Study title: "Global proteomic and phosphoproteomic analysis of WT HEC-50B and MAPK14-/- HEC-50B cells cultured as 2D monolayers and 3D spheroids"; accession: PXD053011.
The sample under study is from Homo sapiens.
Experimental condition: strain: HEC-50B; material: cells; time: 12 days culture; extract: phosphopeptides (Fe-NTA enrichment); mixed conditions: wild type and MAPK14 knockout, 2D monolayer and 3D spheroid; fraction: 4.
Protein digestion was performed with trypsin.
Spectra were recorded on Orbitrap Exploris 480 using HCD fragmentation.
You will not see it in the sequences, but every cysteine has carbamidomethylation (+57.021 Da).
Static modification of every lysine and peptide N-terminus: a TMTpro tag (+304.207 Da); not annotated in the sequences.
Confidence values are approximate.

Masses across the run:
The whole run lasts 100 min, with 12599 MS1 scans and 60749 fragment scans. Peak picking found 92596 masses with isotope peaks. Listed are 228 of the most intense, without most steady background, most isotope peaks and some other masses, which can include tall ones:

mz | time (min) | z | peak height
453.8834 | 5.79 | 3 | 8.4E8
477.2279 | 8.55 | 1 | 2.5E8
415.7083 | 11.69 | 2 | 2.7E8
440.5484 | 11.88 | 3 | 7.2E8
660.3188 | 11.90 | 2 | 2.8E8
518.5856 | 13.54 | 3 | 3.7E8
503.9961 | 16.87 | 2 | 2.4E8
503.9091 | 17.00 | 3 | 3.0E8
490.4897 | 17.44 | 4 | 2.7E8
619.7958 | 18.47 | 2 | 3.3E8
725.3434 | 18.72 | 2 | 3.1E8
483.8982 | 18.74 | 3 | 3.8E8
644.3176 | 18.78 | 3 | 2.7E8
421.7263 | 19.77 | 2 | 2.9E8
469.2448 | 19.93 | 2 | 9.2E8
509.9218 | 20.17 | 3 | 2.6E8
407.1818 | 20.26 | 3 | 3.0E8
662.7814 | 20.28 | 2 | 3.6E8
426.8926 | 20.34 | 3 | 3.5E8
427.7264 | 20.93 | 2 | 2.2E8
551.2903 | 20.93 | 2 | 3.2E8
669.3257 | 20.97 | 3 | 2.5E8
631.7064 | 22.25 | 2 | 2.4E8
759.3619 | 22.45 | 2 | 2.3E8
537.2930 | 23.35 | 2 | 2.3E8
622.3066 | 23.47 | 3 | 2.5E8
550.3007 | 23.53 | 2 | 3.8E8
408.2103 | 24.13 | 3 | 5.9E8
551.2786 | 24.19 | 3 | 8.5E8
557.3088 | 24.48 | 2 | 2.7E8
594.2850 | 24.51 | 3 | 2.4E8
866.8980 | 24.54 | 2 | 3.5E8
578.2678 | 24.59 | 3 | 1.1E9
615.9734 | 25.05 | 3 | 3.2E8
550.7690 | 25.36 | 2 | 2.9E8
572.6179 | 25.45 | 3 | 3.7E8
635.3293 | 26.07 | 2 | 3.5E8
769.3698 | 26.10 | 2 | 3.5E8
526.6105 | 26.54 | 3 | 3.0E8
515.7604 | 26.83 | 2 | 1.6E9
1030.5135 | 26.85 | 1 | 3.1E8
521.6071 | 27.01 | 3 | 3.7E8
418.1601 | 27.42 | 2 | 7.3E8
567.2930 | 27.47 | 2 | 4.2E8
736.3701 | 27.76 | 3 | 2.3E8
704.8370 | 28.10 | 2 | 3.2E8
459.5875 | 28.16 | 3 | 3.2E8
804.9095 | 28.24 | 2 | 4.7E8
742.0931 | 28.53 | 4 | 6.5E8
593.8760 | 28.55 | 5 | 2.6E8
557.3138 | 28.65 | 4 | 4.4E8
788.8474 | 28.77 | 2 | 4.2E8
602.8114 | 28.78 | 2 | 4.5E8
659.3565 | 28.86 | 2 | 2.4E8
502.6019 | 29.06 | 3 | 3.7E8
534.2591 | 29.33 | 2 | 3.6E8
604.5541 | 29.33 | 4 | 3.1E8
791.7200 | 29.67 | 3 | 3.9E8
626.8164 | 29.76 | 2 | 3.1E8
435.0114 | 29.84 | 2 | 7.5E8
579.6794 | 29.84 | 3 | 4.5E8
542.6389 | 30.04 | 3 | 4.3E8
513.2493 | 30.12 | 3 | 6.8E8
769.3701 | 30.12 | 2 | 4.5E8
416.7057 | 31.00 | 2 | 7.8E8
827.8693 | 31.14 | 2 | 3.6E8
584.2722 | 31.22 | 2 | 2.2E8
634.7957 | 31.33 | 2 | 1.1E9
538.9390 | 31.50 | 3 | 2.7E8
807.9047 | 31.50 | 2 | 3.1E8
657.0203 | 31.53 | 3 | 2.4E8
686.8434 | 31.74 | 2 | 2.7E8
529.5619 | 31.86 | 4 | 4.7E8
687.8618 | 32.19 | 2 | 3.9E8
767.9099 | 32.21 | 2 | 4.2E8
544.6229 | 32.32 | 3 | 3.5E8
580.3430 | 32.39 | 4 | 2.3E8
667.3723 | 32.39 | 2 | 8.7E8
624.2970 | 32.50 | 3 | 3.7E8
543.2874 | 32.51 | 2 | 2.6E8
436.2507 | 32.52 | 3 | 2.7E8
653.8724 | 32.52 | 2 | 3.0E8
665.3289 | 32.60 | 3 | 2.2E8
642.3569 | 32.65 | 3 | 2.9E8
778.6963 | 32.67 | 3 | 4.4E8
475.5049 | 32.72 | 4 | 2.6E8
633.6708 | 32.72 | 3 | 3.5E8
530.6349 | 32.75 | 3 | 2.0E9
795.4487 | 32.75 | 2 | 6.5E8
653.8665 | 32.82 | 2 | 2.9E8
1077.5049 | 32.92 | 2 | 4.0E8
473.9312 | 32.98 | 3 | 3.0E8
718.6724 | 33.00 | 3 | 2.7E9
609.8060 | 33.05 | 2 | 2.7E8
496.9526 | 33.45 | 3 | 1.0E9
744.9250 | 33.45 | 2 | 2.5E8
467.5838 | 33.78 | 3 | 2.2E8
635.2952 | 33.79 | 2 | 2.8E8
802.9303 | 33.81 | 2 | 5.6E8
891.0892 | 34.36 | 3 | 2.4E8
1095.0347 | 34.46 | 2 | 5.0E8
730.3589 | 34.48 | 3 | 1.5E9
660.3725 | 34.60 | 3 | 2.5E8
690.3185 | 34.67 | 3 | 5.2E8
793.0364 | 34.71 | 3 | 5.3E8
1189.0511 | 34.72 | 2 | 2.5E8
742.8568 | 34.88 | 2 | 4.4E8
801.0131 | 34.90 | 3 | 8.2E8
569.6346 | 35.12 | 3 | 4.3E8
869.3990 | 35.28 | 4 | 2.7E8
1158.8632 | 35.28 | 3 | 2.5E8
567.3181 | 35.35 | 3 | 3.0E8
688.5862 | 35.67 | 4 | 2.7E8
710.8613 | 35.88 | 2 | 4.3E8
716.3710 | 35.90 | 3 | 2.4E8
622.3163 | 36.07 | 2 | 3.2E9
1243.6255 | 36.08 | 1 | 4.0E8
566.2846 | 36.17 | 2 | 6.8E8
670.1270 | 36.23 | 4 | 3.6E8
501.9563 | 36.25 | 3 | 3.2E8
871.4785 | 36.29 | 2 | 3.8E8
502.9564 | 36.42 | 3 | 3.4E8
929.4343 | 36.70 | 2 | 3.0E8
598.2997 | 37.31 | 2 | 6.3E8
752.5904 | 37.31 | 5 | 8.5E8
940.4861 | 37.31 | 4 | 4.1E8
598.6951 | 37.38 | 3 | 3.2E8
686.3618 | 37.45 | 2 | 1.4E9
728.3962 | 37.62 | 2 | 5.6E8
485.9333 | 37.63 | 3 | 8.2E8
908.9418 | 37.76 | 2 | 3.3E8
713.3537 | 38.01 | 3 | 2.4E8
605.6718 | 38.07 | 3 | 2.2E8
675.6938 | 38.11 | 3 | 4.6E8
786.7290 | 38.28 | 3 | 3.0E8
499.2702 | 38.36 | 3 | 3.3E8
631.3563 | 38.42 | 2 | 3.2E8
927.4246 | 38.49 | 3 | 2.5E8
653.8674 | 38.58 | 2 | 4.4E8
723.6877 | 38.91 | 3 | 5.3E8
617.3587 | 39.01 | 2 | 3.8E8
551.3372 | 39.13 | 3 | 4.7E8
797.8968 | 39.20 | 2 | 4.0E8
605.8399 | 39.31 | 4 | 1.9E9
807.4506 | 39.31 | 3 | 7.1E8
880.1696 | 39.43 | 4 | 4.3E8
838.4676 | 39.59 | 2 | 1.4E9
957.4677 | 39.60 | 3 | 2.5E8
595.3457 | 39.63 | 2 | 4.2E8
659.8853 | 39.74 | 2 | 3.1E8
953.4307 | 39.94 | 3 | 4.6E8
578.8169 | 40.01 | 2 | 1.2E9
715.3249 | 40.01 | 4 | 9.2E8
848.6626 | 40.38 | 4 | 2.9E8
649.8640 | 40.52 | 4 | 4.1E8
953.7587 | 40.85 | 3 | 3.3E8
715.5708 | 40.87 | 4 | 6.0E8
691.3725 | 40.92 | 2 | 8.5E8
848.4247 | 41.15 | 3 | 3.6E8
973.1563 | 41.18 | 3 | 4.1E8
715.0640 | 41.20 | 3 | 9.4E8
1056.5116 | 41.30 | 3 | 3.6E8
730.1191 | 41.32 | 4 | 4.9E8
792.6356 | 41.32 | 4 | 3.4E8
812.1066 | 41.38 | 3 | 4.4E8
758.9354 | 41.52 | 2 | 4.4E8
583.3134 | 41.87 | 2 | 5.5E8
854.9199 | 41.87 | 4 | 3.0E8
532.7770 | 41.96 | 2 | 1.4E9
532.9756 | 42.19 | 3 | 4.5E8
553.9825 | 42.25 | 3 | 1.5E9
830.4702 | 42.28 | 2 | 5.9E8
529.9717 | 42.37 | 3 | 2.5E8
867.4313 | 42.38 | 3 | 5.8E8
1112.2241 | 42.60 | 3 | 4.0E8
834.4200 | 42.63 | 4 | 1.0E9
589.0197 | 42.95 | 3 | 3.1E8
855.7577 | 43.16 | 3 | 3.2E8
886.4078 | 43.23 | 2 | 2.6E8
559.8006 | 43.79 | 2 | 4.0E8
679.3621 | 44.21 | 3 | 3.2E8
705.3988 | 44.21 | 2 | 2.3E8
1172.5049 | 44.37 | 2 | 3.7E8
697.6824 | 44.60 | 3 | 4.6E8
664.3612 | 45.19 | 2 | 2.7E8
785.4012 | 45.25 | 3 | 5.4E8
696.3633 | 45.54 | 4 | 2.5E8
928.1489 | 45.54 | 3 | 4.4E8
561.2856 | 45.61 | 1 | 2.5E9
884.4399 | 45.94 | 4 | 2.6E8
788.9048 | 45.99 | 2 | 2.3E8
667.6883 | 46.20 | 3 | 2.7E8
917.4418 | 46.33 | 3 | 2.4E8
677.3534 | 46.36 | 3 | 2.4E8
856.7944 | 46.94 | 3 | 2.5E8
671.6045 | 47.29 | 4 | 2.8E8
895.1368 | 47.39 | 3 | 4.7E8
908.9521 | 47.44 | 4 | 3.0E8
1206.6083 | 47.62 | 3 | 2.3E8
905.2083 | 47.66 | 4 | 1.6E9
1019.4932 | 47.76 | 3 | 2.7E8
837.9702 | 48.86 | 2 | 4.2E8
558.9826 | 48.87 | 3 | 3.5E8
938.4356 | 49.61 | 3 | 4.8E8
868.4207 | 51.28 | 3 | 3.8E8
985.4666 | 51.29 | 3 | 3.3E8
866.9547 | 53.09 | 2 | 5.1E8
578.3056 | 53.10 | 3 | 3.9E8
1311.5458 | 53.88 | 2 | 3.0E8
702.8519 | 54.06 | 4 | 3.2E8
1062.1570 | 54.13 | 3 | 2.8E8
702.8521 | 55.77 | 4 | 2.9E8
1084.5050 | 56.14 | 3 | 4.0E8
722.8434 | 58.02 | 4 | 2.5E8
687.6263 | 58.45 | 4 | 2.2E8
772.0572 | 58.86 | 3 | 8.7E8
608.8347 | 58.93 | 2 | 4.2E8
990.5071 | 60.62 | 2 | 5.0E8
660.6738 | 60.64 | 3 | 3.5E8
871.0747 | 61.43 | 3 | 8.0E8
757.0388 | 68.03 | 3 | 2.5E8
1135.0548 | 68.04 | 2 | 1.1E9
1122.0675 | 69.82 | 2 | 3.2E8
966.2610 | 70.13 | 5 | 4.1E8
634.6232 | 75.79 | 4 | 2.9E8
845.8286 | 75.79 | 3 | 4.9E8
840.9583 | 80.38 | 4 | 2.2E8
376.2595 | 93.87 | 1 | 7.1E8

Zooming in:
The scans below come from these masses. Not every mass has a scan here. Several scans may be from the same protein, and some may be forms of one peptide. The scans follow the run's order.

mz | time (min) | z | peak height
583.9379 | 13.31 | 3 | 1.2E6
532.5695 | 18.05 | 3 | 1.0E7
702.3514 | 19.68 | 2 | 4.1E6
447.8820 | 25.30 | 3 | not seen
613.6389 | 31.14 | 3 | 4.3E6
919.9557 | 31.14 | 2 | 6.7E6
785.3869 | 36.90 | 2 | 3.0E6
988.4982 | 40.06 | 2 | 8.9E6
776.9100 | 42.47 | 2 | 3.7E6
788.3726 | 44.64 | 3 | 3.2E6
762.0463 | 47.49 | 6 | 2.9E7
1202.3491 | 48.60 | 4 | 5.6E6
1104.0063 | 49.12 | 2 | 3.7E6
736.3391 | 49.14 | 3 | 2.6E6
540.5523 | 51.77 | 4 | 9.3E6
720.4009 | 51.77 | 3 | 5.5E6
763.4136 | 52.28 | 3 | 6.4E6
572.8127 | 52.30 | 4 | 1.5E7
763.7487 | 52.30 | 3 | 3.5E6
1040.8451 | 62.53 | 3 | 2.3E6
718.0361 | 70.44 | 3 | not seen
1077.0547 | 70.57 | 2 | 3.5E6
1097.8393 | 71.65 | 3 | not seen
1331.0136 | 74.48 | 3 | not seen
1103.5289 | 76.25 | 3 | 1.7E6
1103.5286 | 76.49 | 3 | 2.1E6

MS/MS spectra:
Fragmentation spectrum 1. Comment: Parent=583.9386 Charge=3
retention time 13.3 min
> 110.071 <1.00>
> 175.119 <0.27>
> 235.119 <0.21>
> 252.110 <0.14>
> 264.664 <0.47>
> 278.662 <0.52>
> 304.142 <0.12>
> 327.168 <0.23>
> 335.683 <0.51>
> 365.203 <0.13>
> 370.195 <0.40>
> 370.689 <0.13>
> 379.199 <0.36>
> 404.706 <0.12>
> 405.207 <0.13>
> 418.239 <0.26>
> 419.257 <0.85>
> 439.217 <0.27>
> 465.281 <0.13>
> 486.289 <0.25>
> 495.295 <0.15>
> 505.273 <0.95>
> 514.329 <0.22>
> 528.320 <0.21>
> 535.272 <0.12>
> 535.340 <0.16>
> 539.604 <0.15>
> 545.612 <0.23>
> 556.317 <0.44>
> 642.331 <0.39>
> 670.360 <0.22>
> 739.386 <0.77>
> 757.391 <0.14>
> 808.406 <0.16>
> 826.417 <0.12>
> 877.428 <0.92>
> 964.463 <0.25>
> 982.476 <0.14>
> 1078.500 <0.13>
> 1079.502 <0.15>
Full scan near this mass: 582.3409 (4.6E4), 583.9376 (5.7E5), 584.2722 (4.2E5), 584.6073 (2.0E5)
Fragment ions: imm(H) (110.071), y1 (175.119), internal-PH (235.119), internal-HN (252.110), b2²⁺ (278.662), b3-NH3²⁺ (327.168), b3²⁺ (335.683), y7²⁺ (370.195), b4-NH3²⁺ (370.689), b4²⁺ (379.199), y8-H3PO4²⁺ (404.706), y4 (418.239), b1 (419.257), y5 (505.273), a2 (528.320), b2 (556.317), y6 (642.331), b3 (670.360), y7 (739.386), b4 (757.391), y8-H3PO4 (808.406), b5-H2O (826.417), y10-H3PO4 (982.476)
Best hit: NHNSSS[+79.9663]PHSGVSR
Probability correct: 98%
Other possibilities: n/a
From: Mitogen-activated protein kinase kinase kinase 3 (MAP3K3, Q99759)

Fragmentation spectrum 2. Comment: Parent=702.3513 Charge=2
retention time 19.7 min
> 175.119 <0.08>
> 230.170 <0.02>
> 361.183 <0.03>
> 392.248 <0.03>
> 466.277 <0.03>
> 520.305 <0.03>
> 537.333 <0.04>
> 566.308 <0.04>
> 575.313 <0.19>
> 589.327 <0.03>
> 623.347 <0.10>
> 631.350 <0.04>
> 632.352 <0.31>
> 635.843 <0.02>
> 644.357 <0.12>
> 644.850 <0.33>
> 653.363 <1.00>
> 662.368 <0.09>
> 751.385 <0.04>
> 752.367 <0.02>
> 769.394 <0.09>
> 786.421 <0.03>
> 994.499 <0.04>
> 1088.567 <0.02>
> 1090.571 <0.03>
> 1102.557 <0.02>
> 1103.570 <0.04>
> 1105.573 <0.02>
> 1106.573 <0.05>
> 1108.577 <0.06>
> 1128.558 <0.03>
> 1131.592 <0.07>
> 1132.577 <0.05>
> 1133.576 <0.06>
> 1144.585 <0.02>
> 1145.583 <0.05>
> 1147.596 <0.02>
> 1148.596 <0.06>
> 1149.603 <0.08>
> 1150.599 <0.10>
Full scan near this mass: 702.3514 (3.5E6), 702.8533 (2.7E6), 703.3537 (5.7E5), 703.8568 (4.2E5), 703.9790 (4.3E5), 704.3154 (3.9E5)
Fragment ions: y1 (175.119), y3 (361.183), b1 (392.248), b2 (520.305), b8-H3PO4²⁺ (566.308), b3-H3PO4 (589.327), parent-H3PO4²⁺ (653.363), y7-H3PO4 (786.421), b8-H3PO4 (1131.592)
Best hit: SQS[+79.9663]VTRGER
Probability correct: 70%
Other possibilities: SQSVT[+79.9663]RGER (25%)
From: Cdc42 effector protein 4 (CDC42EP4, Q9H3Q1)

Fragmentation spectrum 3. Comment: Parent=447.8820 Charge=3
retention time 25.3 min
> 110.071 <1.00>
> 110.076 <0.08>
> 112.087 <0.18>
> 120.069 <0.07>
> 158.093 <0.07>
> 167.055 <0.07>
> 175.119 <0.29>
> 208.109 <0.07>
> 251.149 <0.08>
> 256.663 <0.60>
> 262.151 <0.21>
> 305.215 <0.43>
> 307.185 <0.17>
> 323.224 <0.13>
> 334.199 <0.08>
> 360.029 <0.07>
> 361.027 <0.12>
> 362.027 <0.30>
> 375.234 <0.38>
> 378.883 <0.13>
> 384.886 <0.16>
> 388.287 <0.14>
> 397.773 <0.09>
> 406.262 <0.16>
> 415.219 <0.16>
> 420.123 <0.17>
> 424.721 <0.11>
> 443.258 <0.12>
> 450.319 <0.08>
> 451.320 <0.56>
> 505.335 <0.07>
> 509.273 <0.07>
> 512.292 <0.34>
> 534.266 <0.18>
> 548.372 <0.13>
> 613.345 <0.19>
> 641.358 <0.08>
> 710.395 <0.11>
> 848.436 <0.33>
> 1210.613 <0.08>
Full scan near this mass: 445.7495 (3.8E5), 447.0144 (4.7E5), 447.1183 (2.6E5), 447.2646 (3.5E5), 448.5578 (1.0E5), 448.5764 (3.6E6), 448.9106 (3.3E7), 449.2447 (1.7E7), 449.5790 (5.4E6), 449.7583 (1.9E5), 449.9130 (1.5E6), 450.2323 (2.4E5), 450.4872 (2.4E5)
Fragment ions: imm(H) (110.071), imm(R-NH3) (112.087), y1-NH3 (158.093), y1 (175.119), y2 (262.151), whole tag (305.215), y3 (375.234), parent-H3PO4³⁺ (415.219), y4 (512.292), b2-H3PO4 (534.266), y5 (613.345), y6 (710.395)
Best hit: CS[+79.9663]PTHISR
Probability correct: 99%
Other possibilities: n/a
From: Phospholipid-transporting ATPase IF (ATP11B, Q9Y2G3)

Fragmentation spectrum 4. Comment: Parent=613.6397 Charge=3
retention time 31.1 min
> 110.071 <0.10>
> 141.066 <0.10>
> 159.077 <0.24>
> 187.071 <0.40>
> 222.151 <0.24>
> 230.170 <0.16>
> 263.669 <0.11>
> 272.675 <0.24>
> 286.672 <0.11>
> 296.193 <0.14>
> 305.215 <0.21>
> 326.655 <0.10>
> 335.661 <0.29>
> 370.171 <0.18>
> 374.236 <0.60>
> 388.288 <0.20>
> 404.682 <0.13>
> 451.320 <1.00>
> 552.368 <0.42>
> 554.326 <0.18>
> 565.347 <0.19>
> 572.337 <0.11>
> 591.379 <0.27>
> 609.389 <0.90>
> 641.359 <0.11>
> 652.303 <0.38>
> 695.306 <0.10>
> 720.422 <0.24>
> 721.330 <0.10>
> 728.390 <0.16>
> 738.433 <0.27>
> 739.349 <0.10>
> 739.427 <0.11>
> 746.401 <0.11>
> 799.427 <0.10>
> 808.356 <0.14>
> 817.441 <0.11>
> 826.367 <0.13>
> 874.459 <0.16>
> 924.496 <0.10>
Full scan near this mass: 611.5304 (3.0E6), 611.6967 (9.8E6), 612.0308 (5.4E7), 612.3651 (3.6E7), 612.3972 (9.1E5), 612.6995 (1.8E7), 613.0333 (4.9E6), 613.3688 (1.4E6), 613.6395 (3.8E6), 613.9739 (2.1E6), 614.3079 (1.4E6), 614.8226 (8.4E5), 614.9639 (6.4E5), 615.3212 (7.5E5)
Fragment ions: internal-SA-H2O (141.066), internal-SA (159.077), internal-GE (187.071), y3-H2O²⁺ (296.193), whole tag (305.215), y1 (451.320), y2 (552.368), b3-H3PO4 (572.337), y3-H2O (591.379), y3 (609.389), b3-H2O (652.303), y4-H2O (720.422), y4 (738.433), b5-H3PO4 (746.401), b6-H3PO4 (817.441), b5-H2O (826.367), b7-H3PO4 (874.459), y6 (924.496)
Best hit: S[+79.9663]PTSSAGEEGTK
Probability correct: 99%
Other possibilities: n/a
From: Microtubule cross-linking factor 2 (MTCL2, O94964)

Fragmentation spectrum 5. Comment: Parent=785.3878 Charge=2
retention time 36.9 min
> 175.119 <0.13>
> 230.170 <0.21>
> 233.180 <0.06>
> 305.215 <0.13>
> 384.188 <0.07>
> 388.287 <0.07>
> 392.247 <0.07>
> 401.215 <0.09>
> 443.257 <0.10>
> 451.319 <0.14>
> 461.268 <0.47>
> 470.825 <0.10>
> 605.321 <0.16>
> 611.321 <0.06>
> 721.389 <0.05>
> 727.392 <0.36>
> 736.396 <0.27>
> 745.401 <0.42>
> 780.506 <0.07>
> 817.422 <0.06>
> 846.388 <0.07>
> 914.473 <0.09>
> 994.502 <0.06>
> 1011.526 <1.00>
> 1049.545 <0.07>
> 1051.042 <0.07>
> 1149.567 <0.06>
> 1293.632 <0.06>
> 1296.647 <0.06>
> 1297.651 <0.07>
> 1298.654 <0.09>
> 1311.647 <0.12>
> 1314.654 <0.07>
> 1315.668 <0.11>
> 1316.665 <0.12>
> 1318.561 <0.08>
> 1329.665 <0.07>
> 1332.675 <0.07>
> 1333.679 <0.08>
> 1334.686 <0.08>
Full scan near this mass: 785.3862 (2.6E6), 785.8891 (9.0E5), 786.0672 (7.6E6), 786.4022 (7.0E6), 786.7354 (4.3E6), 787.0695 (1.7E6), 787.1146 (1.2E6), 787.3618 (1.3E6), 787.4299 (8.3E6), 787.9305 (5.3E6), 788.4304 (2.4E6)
Fragment ions: y1 (175.119), whole tag (305.215), y3-NH3 (384.188), b1 (392.247), y3 (401.215), b2-H3PO4 (461.268), internal-PPPGYV (611.321), parent-H3PO4²⁺ (736.396), y7 (817.422), y8 (914.473), y9-NH3 (994.502), y9 (1011.526)
Best hit: SS[+79.9663]PPPGYVPER
Probability correct: 99%
Other possibilities: n/a
From: Mitogen-activated protein kinase kinase kinase 3 (MAP3K3, Q99759)

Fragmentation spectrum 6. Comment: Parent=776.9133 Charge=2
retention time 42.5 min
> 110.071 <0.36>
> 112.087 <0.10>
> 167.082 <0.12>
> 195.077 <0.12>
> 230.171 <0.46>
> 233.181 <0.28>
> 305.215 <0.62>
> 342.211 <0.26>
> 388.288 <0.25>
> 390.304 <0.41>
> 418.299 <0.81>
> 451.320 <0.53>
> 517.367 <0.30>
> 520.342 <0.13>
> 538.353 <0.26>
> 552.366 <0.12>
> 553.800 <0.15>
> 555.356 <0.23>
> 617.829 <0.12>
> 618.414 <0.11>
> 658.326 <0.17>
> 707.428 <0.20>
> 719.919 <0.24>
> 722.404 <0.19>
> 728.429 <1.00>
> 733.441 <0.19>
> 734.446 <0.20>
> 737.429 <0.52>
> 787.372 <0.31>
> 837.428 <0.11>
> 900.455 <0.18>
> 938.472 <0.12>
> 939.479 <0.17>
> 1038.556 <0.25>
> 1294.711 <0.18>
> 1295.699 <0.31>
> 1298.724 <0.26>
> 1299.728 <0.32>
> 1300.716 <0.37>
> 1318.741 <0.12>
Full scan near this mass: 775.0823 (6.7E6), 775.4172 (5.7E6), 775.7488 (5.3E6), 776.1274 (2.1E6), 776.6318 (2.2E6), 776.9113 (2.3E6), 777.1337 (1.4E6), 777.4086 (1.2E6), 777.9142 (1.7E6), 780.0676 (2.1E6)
Fragment ions: whole tag (305.215), a1 (390.304), b1 (418.299), y1 (451.320), b2 (517.367), y2-H2O (520.342), y2 (538.353), b3 (618.414), y4-H3PO4 (722.404), b4 (733.441), y5-H3PO4 (837.428), y6-H3PO4 (938.472)
Best hit: IVTDS[+79.9663]DSK
Probability correct: 90%
Other possibilities: IVTDSDS[+79.9663]K (5%)
From: STE20-like serine/threonine-protein kinase (SLK, Q9H2G2)

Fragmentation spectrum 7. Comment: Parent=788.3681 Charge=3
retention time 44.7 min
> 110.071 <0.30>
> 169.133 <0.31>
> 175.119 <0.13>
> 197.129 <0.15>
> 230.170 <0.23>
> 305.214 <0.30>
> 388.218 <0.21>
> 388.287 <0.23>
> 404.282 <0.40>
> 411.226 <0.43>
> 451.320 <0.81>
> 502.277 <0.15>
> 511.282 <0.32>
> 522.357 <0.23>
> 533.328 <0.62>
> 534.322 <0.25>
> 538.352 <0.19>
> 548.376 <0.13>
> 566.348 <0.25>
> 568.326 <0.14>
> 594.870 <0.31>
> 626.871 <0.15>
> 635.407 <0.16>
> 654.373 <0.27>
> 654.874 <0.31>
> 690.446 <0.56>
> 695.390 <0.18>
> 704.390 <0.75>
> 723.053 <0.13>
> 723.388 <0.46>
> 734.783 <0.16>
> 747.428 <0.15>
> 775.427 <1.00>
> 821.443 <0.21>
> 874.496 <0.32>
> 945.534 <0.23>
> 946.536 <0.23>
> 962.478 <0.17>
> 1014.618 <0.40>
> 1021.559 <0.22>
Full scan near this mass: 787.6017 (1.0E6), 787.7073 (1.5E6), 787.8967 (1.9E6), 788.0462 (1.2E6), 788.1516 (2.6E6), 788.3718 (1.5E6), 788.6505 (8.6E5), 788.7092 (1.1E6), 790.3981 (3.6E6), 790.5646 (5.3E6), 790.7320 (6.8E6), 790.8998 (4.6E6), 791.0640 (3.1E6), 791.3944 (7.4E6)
Fragment ions: whole tag (305.214), b5²⁺ (411.226), y1 (451.320), b7-H2O²⁺ (502.277), b7²⁺ (511.282), y2 (566.348), y3 (695.390), b5 (821.443), b7 (1021.559)
Best hit: RASSDLSIAS[+79.9663]S[+79.9663]EEDK
Probability correct: 80%
Other possibilities: RASSDLS[+79.9663]IAS[+79.9663]SEEDK (5%); RASSDLS[+79.9663]IASS[+79.9663]EEDK (5%)
From: STE20-like serine/threonine-protein kinase (SLK, Q9H2G2)

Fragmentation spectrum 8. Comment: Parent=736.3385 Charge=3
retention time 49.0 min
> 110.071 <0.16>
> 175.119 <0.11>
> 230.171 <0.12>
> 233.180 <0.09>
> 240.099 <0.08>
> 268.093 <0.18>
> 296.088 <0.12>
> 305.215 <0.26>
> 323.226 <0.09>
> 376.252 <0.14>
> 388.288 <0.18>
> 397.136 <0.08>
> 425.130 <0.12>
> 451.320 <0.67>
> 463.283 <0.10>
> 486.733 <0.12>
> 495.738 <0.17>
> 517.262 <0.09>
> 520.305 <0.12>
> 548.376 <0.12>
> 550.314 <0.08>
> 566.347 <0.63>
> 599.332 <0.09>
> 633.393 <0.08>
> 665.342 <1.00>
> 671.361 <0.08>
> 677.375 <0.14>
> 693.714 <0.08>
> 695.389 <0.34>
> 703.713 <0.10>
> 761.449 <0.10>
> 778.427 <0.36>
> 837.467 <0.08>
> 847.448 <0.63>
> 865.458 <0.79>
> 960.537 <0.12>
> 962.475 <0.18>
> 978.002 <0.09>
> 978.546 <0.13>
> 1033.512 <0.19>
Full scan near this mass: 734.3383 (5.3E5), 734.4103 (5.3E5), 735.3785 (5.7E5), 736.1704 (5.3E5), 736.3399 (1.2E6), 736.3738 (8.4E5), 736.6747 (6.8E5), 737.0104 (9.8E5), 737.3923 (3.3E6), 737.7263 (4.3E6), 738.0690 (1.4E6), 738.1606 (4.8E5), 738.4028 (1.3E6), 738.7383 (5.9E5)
Fragment ions: whole tag (305.215), b1 (376.252), y1 (451.320), b2 (463.283), b3 (550.314), y2 (566.347), b4 (665.342), y3-H2O (677.375), y3 (695.389), b5 (778.427), a6 (837.467), b6-H2O (847.448), b6 (865.458), b7-H2O (960.537), b7 (978.546)
Best hit: ASSDLSIAS[+79.9663]S[+79.9663]EEDK
Probability correct: 99%
Other possibilities: n/a
From: STE20-like serine/threonine-protein kinase (SLK, Q9H2G2)

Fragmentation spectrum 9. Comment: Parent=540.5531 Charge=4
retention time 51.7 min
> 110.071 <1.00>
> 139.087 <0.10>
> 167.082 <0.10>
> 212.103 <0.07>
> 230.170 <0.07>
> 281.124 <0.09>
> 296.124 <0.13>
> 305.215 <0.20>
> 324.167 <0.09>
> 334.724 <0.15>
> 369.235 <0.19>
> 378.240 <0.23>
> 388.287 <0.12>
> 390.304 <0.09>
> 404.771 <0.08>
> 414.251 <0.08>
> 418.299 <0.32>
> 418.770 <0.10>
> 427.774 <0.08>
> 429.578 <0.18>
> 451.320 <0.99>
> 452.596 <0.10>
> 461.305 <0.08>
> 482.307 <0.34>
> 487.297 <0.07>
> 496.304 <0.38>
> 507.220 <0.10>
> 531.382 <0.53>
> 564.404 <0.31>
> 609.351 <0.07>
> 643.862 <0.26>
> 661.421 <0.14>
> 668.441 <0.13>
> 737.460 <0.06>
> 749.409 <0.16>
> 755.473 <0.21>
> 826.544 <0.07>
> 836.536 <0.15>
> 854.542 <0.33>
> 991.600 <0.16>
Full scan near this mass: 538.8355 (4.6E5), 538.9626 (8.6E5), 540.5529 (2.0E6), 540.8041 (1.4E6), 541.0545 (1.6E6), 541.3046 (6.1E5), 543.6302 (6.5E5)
Fragment ions: imm(H) (110.071), internal-PN (212.103), whole tag (305.215), internal-HSV (324.167), b3²⁺ (334.724), b4-H2O²⁺ (369.235), b4²⁺ (378.240), a1 (390.304), b1 (418.299), b5-H2O²⁺ (418.770), b5²⁺ (427.774), y1 (451.320), b6-H2O²⁺ (487.297), b6²⁺ (496.304), b2 (531.382), y2 (564.404), b8²⁺ (609.351), b9-H3PO4²⁺ (643.862), y3-NH3 (661.421), b3 (668.441), b4-H2O (737.460), b11-H3PO4²⁺ (749.409), b4 (755.473), a5 (826.544), b5-H2O (836.536), b5 (854.542), b6 (991.600)
Best hit: LLHSVHPES[+79.9663]PNLK
Probability correct: 99%
Other possibilities: n/a
From: Phosphatidylinositol-3,5-bisphosphate 3-phosphatase MTMR6 (MTMR6, Q9Y217)

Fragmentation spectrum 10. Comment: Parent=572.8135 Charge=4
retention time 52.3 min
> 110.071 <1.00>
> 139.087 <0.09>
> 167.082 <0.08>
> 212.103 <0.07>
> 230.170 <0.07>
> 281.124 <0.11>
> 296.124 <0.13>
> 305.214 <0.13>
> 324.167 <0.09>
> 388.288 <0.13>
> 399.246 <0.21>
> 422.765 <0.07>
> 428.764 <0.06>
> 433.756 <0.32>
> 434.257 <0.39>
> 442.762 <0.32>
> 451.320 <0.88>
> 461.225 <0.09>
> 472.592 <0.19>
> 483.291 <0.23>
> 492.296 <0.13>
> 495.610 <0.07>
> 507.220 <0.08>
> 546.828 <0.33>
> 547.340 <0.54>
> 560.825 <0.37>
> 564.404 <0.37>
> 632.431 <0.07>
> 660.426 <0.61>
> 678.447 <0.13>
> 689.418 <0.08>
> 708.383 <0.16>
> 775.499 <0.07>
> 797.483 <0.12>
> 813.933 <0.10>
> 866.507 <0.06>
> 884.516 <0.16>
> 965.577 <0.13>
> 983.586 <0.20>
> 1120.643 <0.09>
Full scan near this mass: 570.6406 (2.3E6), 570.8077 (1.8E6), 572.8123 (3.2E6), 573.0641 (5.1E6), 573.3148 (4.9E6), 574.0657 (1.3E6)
Relative to scan 9, the neutral mass is about 129.04 Da heavier. Shared peaks include that scan's y1 and y2. Moved by the same mass, divided by the ion's charge: scan 9's b1 to 547.340 (b2 here), b2 to 660.426 (b3 here), b3 to 797.483 (b4 here), b3²⁺ to 399.246 (b4²⁺ here), b4 to 884.516 (b5 here).
Fragment ions: imm(H) (110.071), internal-PN (212.103), whole tag (305.214), internal-HSV (324.167), b4²⁺ (399.246), y5-H3PO4²⁺ (422.765), b5-H2O²⁺ (433.756), b1 (434.257), b5²⁺ (442.762), y1 (451.320), internal-HSVH (461.225), b6-H2O²⁺ (483.291), b6²⁺ (492.296), b2 (547.340), b7²⁺ (560.825), y2 (564.404), a3 (632.431), b3 (660.426), y3 (678.447), b10-H3PO4²⁺ (708.383), y4 (775.499), b4 (797.483), b12-H3PO4²⁺ (813.933), b5-H2O (866.507), b5 (884.516), b6-H2O (965.577), b6 (983.586), b7 (1120.643)
Best hit: ELLHSVHPES[+79.9663]PNLK
Probability correct: 99%
Other possibilities: n/a
From: Phosphatidylinositol-3,5-bisphosphate 3-phosphatase MTMR6 (MTMR6, Q9Y217)

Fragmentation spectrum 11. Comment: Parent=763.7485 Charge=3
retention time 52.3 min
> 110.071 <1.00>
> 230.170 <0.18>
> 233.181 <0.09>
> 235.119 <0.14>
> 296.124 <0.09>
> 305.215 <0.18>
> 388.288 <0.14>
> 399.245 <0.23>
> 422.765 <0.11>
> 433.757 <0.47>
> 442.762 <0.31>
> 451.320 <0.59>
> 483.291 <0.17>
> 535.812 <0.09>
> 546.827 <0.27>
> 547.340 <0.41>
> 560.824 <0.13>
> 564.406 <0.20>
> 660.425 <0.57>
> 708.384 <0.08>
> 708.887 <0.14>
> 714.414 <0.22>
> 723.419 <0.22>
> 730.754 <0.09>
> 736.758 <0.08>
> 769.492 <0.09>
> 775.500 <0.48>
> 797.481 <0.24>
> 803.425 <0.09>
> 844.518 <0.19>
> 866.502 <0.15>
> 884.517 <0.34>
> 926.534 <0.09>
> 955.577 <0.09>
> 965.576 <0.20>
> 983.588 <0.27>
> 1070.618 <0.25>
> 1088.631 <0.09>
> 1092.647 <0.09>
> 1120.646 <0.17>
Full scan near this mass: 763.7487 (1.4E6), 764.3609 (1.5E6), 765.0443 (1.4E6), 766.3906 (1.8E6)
Fragment ions: imm(H) (110.071), internal-HP (235.119), whole tag (305.215), b4²⁺ (399.245), y5-H3PO4²⁺ (422.765), b5-H2O²⁺ (433.757), b5²⁺ (442.762), y1 (451.320), b6-H2O²⁺ (483.291), y7-H3PO4²⁺ (535.812), b2 (547.340), b7²⁺ (560.824), y2 (564.406), b3 (660.425), b10-H3PO4²⁺ (708.384), b10-H3PO4²⁺+i (708.887), parent-H3PO4³⁺ (730.754), a4 (769.492), y4 (775.500), b4 (797.481), y5-H3PO4 (844.518), b5-H2O (866.502), b5 (884.517), b6-H2O (965.576), b6 (983.588), y7-H3PO4 (1070.618), a7 (1092.647), b7 (1120.646)
Best hit: ELLHSVHPES[+79.9663]PNLK at M+1
Probability correct: 99%
Other possibilities: n/a
From: Phosphatidylinositol-3,5-bisphosphate 3-phosphatase MTMR6 (MTMR6, Q9Y217)

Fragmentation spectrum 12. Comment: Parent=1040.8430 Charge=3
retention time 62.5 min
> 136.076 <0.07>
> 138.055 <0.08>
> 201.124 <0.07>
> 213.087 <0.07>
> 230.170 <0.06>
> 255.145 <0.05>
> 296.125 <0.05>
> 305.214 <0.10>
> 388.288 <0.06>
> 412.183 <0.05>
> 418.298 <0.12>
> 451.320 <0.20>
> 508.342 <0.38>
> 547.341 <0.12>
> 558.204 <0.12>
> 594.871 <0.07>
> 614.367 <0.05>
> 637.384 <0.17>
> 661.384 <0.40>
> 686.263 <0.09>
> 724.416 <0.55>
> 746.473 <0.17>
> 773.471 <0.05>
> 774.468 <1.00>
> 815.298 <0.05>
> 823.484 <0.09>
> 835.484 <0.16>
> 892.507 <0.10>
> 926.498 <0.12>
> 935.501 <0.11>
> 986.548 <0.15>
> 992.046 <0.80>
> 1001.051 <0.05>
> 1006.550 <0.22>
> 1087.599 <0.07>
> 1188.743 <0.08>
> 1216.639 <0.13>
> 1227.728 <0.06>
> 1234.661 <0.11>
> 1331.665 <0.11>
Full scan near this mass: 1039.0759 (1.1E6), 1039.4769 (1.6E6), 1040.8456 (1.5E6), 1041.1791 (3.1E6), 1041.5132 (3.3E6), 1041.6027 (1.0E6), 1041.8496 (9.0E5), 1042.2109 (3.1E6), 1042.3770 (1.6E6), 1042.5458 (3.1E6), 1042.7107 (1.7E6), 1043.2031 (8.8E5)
Fragment ions: internal-TV (201.124), internal-PD (213.087), whole tag (305.214), b1 (418.298), y1 (451.320), y2 (508.342), b2 (547.341), internal-PDTED (558.204), y3 (637.384), b3 (661.384), internal-PDTEDQ (686.263), y4 (724.416), a4 (746.473), b4 (774.468), y5 (823.484), y6-H3PO4 (892.507), b6 (986.548), y7-H3PO4 (1006.550), b7 (1087.599), b8 (1216.639), y9-H3PO4 (1234.661), b9 (1331.665)
Best hit: LENLPDTEDQETVDINS[+79.9663]VSEGK
Probability correct: 99%
Other possibilities: n/a
From: STE20-like serine/threonine-protein kinase (SLK, Q9H2G2)

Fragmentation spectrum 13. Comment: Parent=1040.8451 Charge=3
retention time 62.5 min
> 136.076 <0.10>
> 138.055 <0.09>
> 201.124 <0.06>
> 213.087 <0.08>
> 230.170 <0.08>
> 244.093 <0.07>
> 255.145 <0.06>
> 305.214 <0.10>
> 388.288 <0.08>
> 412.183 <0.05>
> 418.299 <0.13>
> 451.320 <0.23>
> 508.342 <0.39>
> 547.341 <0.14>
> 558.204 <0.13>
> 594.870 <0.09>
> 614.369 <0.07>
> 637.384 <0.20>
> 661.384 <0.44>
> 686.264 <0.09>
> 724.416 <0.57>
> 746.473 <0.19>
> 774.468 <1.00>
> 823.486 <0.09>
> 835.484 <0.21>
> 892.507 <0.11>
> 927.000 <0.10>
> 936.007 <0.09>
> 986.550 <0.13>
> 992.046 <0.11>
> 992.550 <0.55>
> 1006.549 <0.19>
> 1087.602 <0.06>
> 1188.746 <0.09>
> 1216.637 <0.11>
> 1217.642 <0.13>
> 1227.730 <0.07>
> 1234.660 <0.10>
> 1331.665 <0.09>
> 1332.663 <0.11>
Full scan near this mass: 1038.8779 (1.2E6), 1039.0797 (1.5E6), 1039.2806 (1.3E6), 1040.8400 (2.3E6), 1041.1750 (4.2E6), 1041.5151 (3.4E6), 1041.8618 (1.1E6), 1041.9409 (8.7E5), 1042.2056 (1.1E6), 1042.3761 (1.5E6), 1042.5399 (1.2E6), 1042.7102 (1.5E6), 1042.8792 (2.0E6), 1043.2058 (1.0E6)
Same precursor as scan 12 and at about the same time. The peaks in common include that scan's b7, b8, b9, y1, y2, y3, y4 and y5.
Fragment ions: internal-TV (201.124), internal-PD (213.087), internal-EN (244.093), whole tag (305.214), b1 (418.299), y1 (451.320), y2 (508.342), b2 (547.341), internal-PDTED (558.204), y3 (637.384), b3 (661.384), internal-PDTEDQ (686.264), y4 (724.416), a4 (746.473), b4 (774.468), y5 (823.486), y6-H3PO4 (892.507), b6 (986.550), y7-H3PO4 (1006.549), b7 (1087.602), b8 (1216.637), b8+i (1217.642), y9-H3PO4 (1234.660), b9 (1331.665), b9+i (1332.663)
Best hit: LENLPDTEDQETVDINS[+79.9663]VSEGK
Probability correct: 99%
Other possibilities: n/a
From: STE20-like serine/threonine-protein kinase (SLK, Q9H2G2)

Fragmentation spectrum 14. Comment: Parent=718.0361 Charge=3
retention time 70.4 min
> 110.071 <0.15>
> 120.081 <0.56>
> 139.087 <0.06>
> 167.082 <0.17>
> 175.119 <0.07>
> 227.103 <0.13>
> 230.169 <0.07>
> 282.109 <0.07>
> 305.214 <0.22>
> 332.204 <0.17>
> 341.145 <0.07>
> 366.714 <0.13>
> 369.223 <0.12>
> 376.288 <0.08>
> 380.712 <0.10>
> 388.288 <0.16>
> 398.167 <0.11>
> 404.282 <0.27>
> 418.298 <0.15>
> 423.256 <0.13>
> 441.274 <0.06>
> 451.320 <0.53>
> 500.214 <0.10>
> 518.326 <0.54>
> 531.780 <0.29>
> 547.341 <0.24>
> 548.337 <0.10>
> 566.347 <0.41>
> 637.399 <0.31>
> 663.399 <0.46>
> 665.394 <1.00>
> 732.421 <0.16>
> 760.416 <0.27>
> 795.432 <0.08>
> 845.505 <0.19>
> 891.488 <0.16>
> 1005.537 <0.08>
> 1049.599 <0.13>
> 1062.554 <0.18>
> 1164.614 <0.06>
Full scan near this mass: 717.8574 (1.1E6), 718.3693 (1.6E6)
Fragment ions: imm(F) (120.081), internal-PE (227.103), whole tag (305.214), y3²⁺ (332.204), internal-PEN (341.145), y4-H3PO4²⁺ (366.714), a1 (376.288), internal-PENG (398.167), b1 (404.282), y5-H3PO4²⁺ (423.256), y1 (451.320), b2 (518.326), y2-H2O (548.337), y2 (566.347), a3 (637.399), y3 (663.399), b3 (665.394), y4-H3PO4 (732.421), y5-H3PO4 (845.505), b5 (891.488), b6 (1005.537), y7-H3PO4 (1049.599), b7 (1062.554)
Best hit: VNFPENGFLS[+79.9663]PDK
Probability correct: 99%
Other possibilities: n/a
From: DnaJ homolog subfamily A member 1 (DNAJA1, P31689)

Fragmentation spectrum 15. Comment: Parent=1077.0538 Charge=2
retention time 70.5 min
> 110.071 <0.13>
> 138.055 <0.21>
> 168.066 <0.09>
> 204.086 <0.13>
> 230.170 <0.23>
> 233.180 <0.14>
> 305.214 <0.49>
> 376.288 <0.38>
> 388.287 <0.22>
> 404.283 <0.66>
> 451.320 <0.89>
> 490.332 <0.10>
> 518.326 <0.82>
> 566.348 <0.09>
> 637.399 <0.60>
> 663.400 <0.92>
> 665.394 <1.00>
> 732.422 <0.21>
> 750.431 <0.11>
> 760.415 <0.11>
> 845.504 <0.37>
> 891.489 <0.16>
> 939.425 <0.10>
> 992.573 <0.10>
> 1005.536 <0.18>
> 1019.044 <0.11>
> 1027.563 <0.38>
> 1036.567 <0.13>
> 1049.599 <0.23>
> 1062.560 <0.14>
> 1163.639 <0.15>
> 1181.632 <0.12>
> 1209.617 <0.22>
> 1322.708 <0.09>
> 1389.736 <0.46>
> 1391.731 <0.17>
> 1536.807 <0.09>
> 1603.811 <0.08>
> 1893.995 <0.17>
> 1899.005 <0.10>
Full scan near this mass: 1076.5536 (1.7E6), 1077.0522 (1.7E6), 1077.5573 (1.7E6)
Fragment ions: whole tag (305.214), a1 (376.288), b1 (404.283), y1 (451.320), a2 (490.332), b2 (518.326), y2 (566.348), a3 (637.399), y3 (663.400), b3 (665.394), y4-H3PO4 (732.422), y5-H3PO4 (845.504), b5 (891.489), y6-H3PO4 (992.573), b6 (1005.536), parent-H3PO4²⁺ (1027.563), y7-H3PO4 (1049.599), b7 (1062.560), y8-H3PO4 (1163.639), a8 (1181.632), b8 (1209.617), b9 (1322.708), y10-H3PO4 (1389.736), b10-H3PO4 (1391.731), y11-H3PO4 (1536.807), b12-H3PO4 (1603.811)
Best hit: VNFPENGFLS[+79.9663]PDK at M+1
Probability correct: 99%
Other possibilities: n/a
From: DnaJ homolog subfamily A member 1 (DNAJA1, P31689)

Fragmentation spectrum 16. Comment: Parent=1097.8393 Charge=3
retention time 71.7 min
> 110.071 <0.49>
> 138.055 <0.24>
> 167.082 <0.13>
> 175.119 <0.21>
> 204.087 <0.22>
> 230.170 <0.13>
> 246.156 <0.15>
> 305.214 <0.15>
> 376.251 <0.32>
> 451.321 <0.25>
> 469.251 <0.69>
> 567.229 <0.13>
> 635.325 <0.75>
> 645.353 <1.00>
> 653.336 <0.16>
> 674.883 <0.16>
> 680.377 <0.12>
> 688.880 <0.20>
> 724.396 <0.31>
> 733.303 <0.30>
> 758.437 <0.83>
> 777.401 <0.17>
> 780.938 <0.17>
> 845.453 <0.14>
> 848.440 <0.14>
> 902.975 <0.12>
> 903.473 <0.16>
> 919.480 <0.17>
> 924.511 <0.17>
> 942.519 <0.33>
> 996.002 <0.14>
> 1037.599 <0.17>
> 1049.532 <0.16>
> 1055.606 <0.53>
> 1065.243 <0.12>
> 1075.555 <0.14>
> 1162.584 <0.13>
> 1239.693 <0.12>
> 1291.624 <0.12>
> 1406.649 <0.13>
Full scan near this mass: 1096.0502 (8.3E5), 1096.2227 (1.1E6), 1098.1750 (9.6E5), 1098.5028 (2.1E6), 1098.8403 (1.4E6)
Fragment ions: imm(H) (110.071), y1 (175.119), y2 (246.156), whole tag (305.214), b1 (376.251), y5-H3PO4 (469.251), y5 (567.229), b4 (645.353), b11²⁺ (688.880), b12²⁺ (724.396), y7-H3PO4 (733.303), b5 (758.437), b13²⁺ (780.938), b14²⁺ (845.453), b15²⁺ (902.975), b15²⁺+i (903.473), b7-H2O (924.511), b7 (942.519), b17²⁺ (996.002), b8-H2O (1037.599), b8 (1055.606), b10 (1239.693)
Best hit: AGPDLPSLPSHALEDEGWAAAAPS[+79.9663]PGS[+79.9663]AR
Probability correct: 99%
Other possibilities: n/a
From: Cdc42 effector protein 4 (CDC42EP4, Q9H3Q1)

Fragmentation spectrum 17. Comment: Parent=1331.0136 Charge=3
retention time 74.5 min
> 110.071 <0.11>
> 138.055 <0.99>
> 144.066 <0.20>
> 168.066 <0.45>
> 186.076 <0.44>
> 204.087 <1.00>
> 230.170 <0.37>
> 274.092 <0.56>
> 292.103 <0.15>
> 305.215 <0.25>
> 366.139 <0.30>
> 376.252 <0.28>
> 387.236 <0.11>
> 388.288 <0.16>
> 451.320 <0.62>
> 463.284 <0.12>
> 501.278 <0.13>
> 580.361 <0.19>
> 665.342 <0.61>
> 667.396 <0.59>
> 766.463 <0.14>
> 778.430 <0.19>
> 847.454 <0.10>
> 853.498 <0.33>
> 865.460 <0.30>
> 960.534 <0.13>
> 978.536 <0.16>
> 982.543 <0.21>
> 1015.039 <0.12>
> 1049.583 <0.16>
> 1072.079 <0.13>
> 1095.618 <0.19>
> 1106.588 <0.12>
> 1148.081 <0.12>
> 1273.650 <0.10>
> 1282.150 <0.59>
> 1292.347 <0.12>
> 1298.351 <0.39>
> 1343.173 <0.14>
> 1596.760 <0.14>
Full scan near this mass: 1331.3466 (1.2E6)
Fragment ions: whole tag (305.215), b1 (376.252), y1 (451.320), b2 (463.284), y2 (580.361), b4 (665.342), y3 (667.396), y4 (766.463), b5 (778.430), b6-H2O (847.454), y5 (853.498), b6 (865.460), b7-H2O (960.534), b7 (978.536), y6 (982.543), b14²⁺ (1015.039), b8 (1049.583), y7 (1095.618), b13 (1596.760)
Best hit: ASSDLSIASSEEDKLS[+79.9663]QNACILESVSEK at M+1
Probability correct: 90%
Other possibilities: ASSDLSIASSEEDKLS[+79.9663]QN[+0.9840]ACILESVSEK (5%)
From: STE20-like serine/threonine-protein kinase (SLK, Q9H2G2)

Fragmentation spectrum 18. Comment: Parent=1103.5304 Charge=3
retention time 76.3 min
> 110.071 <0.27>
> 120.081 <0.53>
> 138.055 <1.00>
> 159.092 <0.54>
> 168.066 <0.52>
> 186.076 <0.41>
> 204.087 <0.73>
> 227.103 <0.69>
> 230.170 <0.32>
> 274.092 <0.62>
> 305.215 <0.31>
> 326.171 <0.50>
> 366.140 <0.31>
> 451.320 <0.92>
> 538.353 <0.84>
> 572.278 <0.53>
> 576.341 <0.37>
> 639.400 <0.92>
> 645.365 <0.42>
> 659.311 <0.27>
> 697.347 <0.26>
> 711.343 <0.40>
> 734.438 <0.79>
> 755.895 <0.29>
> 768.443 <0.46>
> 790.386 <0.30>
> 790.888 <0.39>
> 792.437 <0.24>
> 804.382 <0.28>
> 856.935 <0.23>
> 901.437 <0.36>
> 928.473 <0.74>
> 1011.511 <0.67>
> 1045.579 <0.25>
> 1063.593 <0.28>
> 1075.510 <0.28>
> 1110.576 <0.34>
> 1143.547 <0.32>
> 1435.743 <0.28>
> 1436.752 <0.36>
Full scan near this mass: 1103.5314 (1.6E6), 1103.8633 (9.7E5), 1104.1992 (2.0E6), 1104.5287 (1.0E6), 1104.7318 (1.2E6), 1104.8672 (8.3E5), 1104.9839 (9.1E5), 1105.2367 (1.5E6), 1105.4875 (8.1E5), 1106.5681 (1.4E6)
Fragment ions: imm(F) (120.081), imm(W) (159.092), internal-PE (227.103), whole tag (305.215), internal-PEV (326.171), y1 (451.320), y2 (538.353), b7-H2O²⁺ (572.278), b2 (576.341), y3 (639.400), b3-H2O (645.365), b9²⁺ (711.343), y4 (768.443), b4-H2O (792.437), b10²⁺ (804.382), y5 (928.473), y6-CH4SO (1011.511), b7-H3PO4 (1063.593), y6 (1075.510), y7-CH4SO (1110.576), b7-H2O (1143.547), y10-CH4SO (1435.743), y10-CH4SO+i (1436.752)
Best hit: RDSFIGT[+79.9663]PYWMAPEVVM[+15.9949]CETSK
Probability correct: 70%
Other possibilities: RDS[+79.9663]FIGTPYWMAPEVVM[+15.9949]CETSK (15%); RDSFIGTPY[+79.9663]WMAPEVVM[+15.9949]CETSK (5%)
From: STE20-like serine/threonine-protein kinase (SLK, Q9H2G2)

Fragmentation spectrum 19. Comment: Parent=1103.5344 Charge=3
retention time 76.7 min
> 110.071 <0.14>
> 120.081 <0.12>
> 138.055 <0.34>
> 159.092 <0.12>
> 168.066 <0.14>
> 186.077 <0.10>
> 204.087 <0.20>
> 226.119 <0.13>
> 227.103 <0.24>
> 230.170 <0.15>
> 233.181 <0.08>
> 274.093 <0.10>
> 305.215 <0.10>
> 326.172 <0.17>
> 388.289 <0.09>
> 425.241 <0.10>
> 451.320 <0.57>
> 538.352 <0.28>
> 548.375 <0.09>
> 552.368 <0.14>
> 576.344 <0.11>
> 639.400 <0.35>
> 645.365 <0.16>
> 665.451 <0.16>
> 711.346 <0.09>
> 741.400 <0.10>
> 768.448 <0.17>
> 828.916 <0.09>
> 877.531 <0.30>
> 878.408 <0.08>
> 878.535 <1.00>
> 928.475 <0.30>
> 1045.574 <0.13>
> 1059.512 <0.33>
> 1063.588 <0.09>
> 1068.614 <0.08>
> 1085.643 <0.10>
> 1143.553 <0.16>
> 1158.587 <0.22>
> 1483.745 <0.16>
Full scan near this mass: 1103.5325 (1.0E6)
Fragment ions: imm(F) (120.081), imm(W) (159.092), internal-PE (227.103), whole tag (305.215), internal-PEV (326.172), internal-PEVV (425.241), y1 (451.320), y2 (538.352), b2 (576.344), y3 (639.400), b3-H2O (645.365), b9²⁺ (711.346), y4 (768.448), b11-H3PO4²⁺ (828.916), y5 (928.475), y6 (1059.512), b7-H3PO4 (1063.588), b7-H2O (1143.553), y7 (1158.587), y10 (1483.745)
Best hit: RDSFIGT[+79.9663]PYWM[+15.9949]APEVVMCETSK
Probability correct: 50%
Other possibilities: RDS[+79.9663]FIGTPYWM[+15.9949]APEVVMCETSK (35%)
From: STE20-like serine/threonine-protein kinase (SLK, Q9H2G2)

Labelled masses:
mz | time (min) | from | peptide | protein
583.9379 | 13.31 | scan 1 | NHNSSS[+79.9663]PHSGVSR | MAP3K3
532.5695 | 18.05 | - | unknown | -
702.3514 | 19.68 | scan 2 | SQS[+79.9663]VTRGER (site uncertain) | CDC42EP4
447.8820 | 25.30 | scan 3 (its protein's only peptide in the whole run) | CS[+79.9663]PTHISR | ATP11B (rests on one peptide)
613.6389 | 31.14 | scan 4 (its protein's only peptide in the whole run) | S[+79.9663]PTSSAGEEGTK | MTCL2 (rests on one peptide)
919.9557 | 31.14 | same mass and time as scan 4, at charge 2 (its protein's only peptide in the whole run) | S[+79.9663]PTSSAGEEGTK | MTCL2 (rests on one peptide)
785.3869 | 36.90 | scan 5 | SS[+79.9663]PPPGYVPER | MAP3K3
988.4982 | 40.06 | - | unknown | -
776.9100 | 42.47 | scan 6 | IVTDS[+79.9663]DSK (site uncertain) | SLK
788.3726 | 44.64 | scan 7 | RASSDLSIAS[+79.9663]S[+79.9663]EEDK (site uncertain) | SLK
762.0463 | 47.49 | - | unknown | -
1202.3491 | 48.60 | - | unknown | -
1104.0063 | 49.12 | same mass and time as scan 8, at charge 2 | ASSDLSIAS[+79.9663]S[+79.9663]EEDK | SLK
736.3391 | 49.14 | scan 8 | ASSDLSIAS[+79.9663]S[+79.9663]EEDK | SLK
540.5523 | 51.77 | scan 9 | LLHSVHPES[+79.9663]PNLK | MTMR6
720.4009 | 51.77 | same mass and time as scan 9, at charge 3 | LLHSVHPES[+79.9663]PNLK | MTMR6
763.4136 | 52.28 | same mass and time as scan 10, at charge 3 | ELLHSVHPES[+79.9663]PNLK | MTMR6
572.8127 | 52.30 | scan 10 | ELLHSVHPES[+79.9663]PNLK | MTMR6
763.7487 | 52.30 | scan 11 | ELLHSVHPES[+79.9663]PNLK at M+1 | MTMR6
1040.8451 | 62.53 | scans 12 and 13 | LENLPDTEDQETVDINS[+79.9663]VSEGK | SLK
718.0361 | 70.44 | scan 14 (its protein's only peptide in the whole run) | VNFPENGFLS[+79.9663]PDK | DNAJA1 (rests on one peptide)
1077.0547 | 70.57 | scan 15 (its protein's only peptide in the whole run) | VNFPENGFLS[+79.9663]PDK at M+1 | DNAJA1 (rests on one peptide)
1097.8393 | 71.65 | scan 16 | AGPDLPSLPSHALEDEGWAAAAPS[+79.9663]PGS[+79.9663]AR | CDC42EP4
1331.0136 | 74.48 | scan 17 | ASSDLSIASSEEDKLS[+79.9663]QNACILESVSEK at M+1 | SLK
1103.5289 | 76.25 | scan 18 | RDSFIGT[+79.9663]PYWMAPEVVM[+15.9949]CETSK (site uncertain) | SLK
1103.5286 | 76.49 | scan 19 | RDSFIGT[+79.9663]PYWM[+15.9949]APEVVMCETSK (site uncertain) | SLK

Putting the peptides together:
- Scans 1 and 5: 2 peptides of Mitogen-activated protein kinase kinase kinase 3 (MAP3K3, Q99759). These scans cover residues 126-138 and 175-185 of its 626 residues.
- Scans 2 and 16: 2 peptides of Cdc42 effector protein 4 (CDC42EP4, Q9H3Q1). These scans cover residues 89-97 and 269-297 of its 356 residues.
- Scans 6, 7, 8, 12, 13, 17, 18 and 19: 6 peptides of STE20-like serine/threonine-protein kinase (SLK, Q9H2G2). These scans cover residues 187-208, 338-366, 430-451 and 812-819 of its 1235 residues.
- Scans 9, 10 and 11: 2 peptides of Phosphatidylinositol-3,5-bisphosphate 3-phosphatase MTMR6 (MTMR6, Q9Y217). These scans cover residues 552-565 of its 621 residues.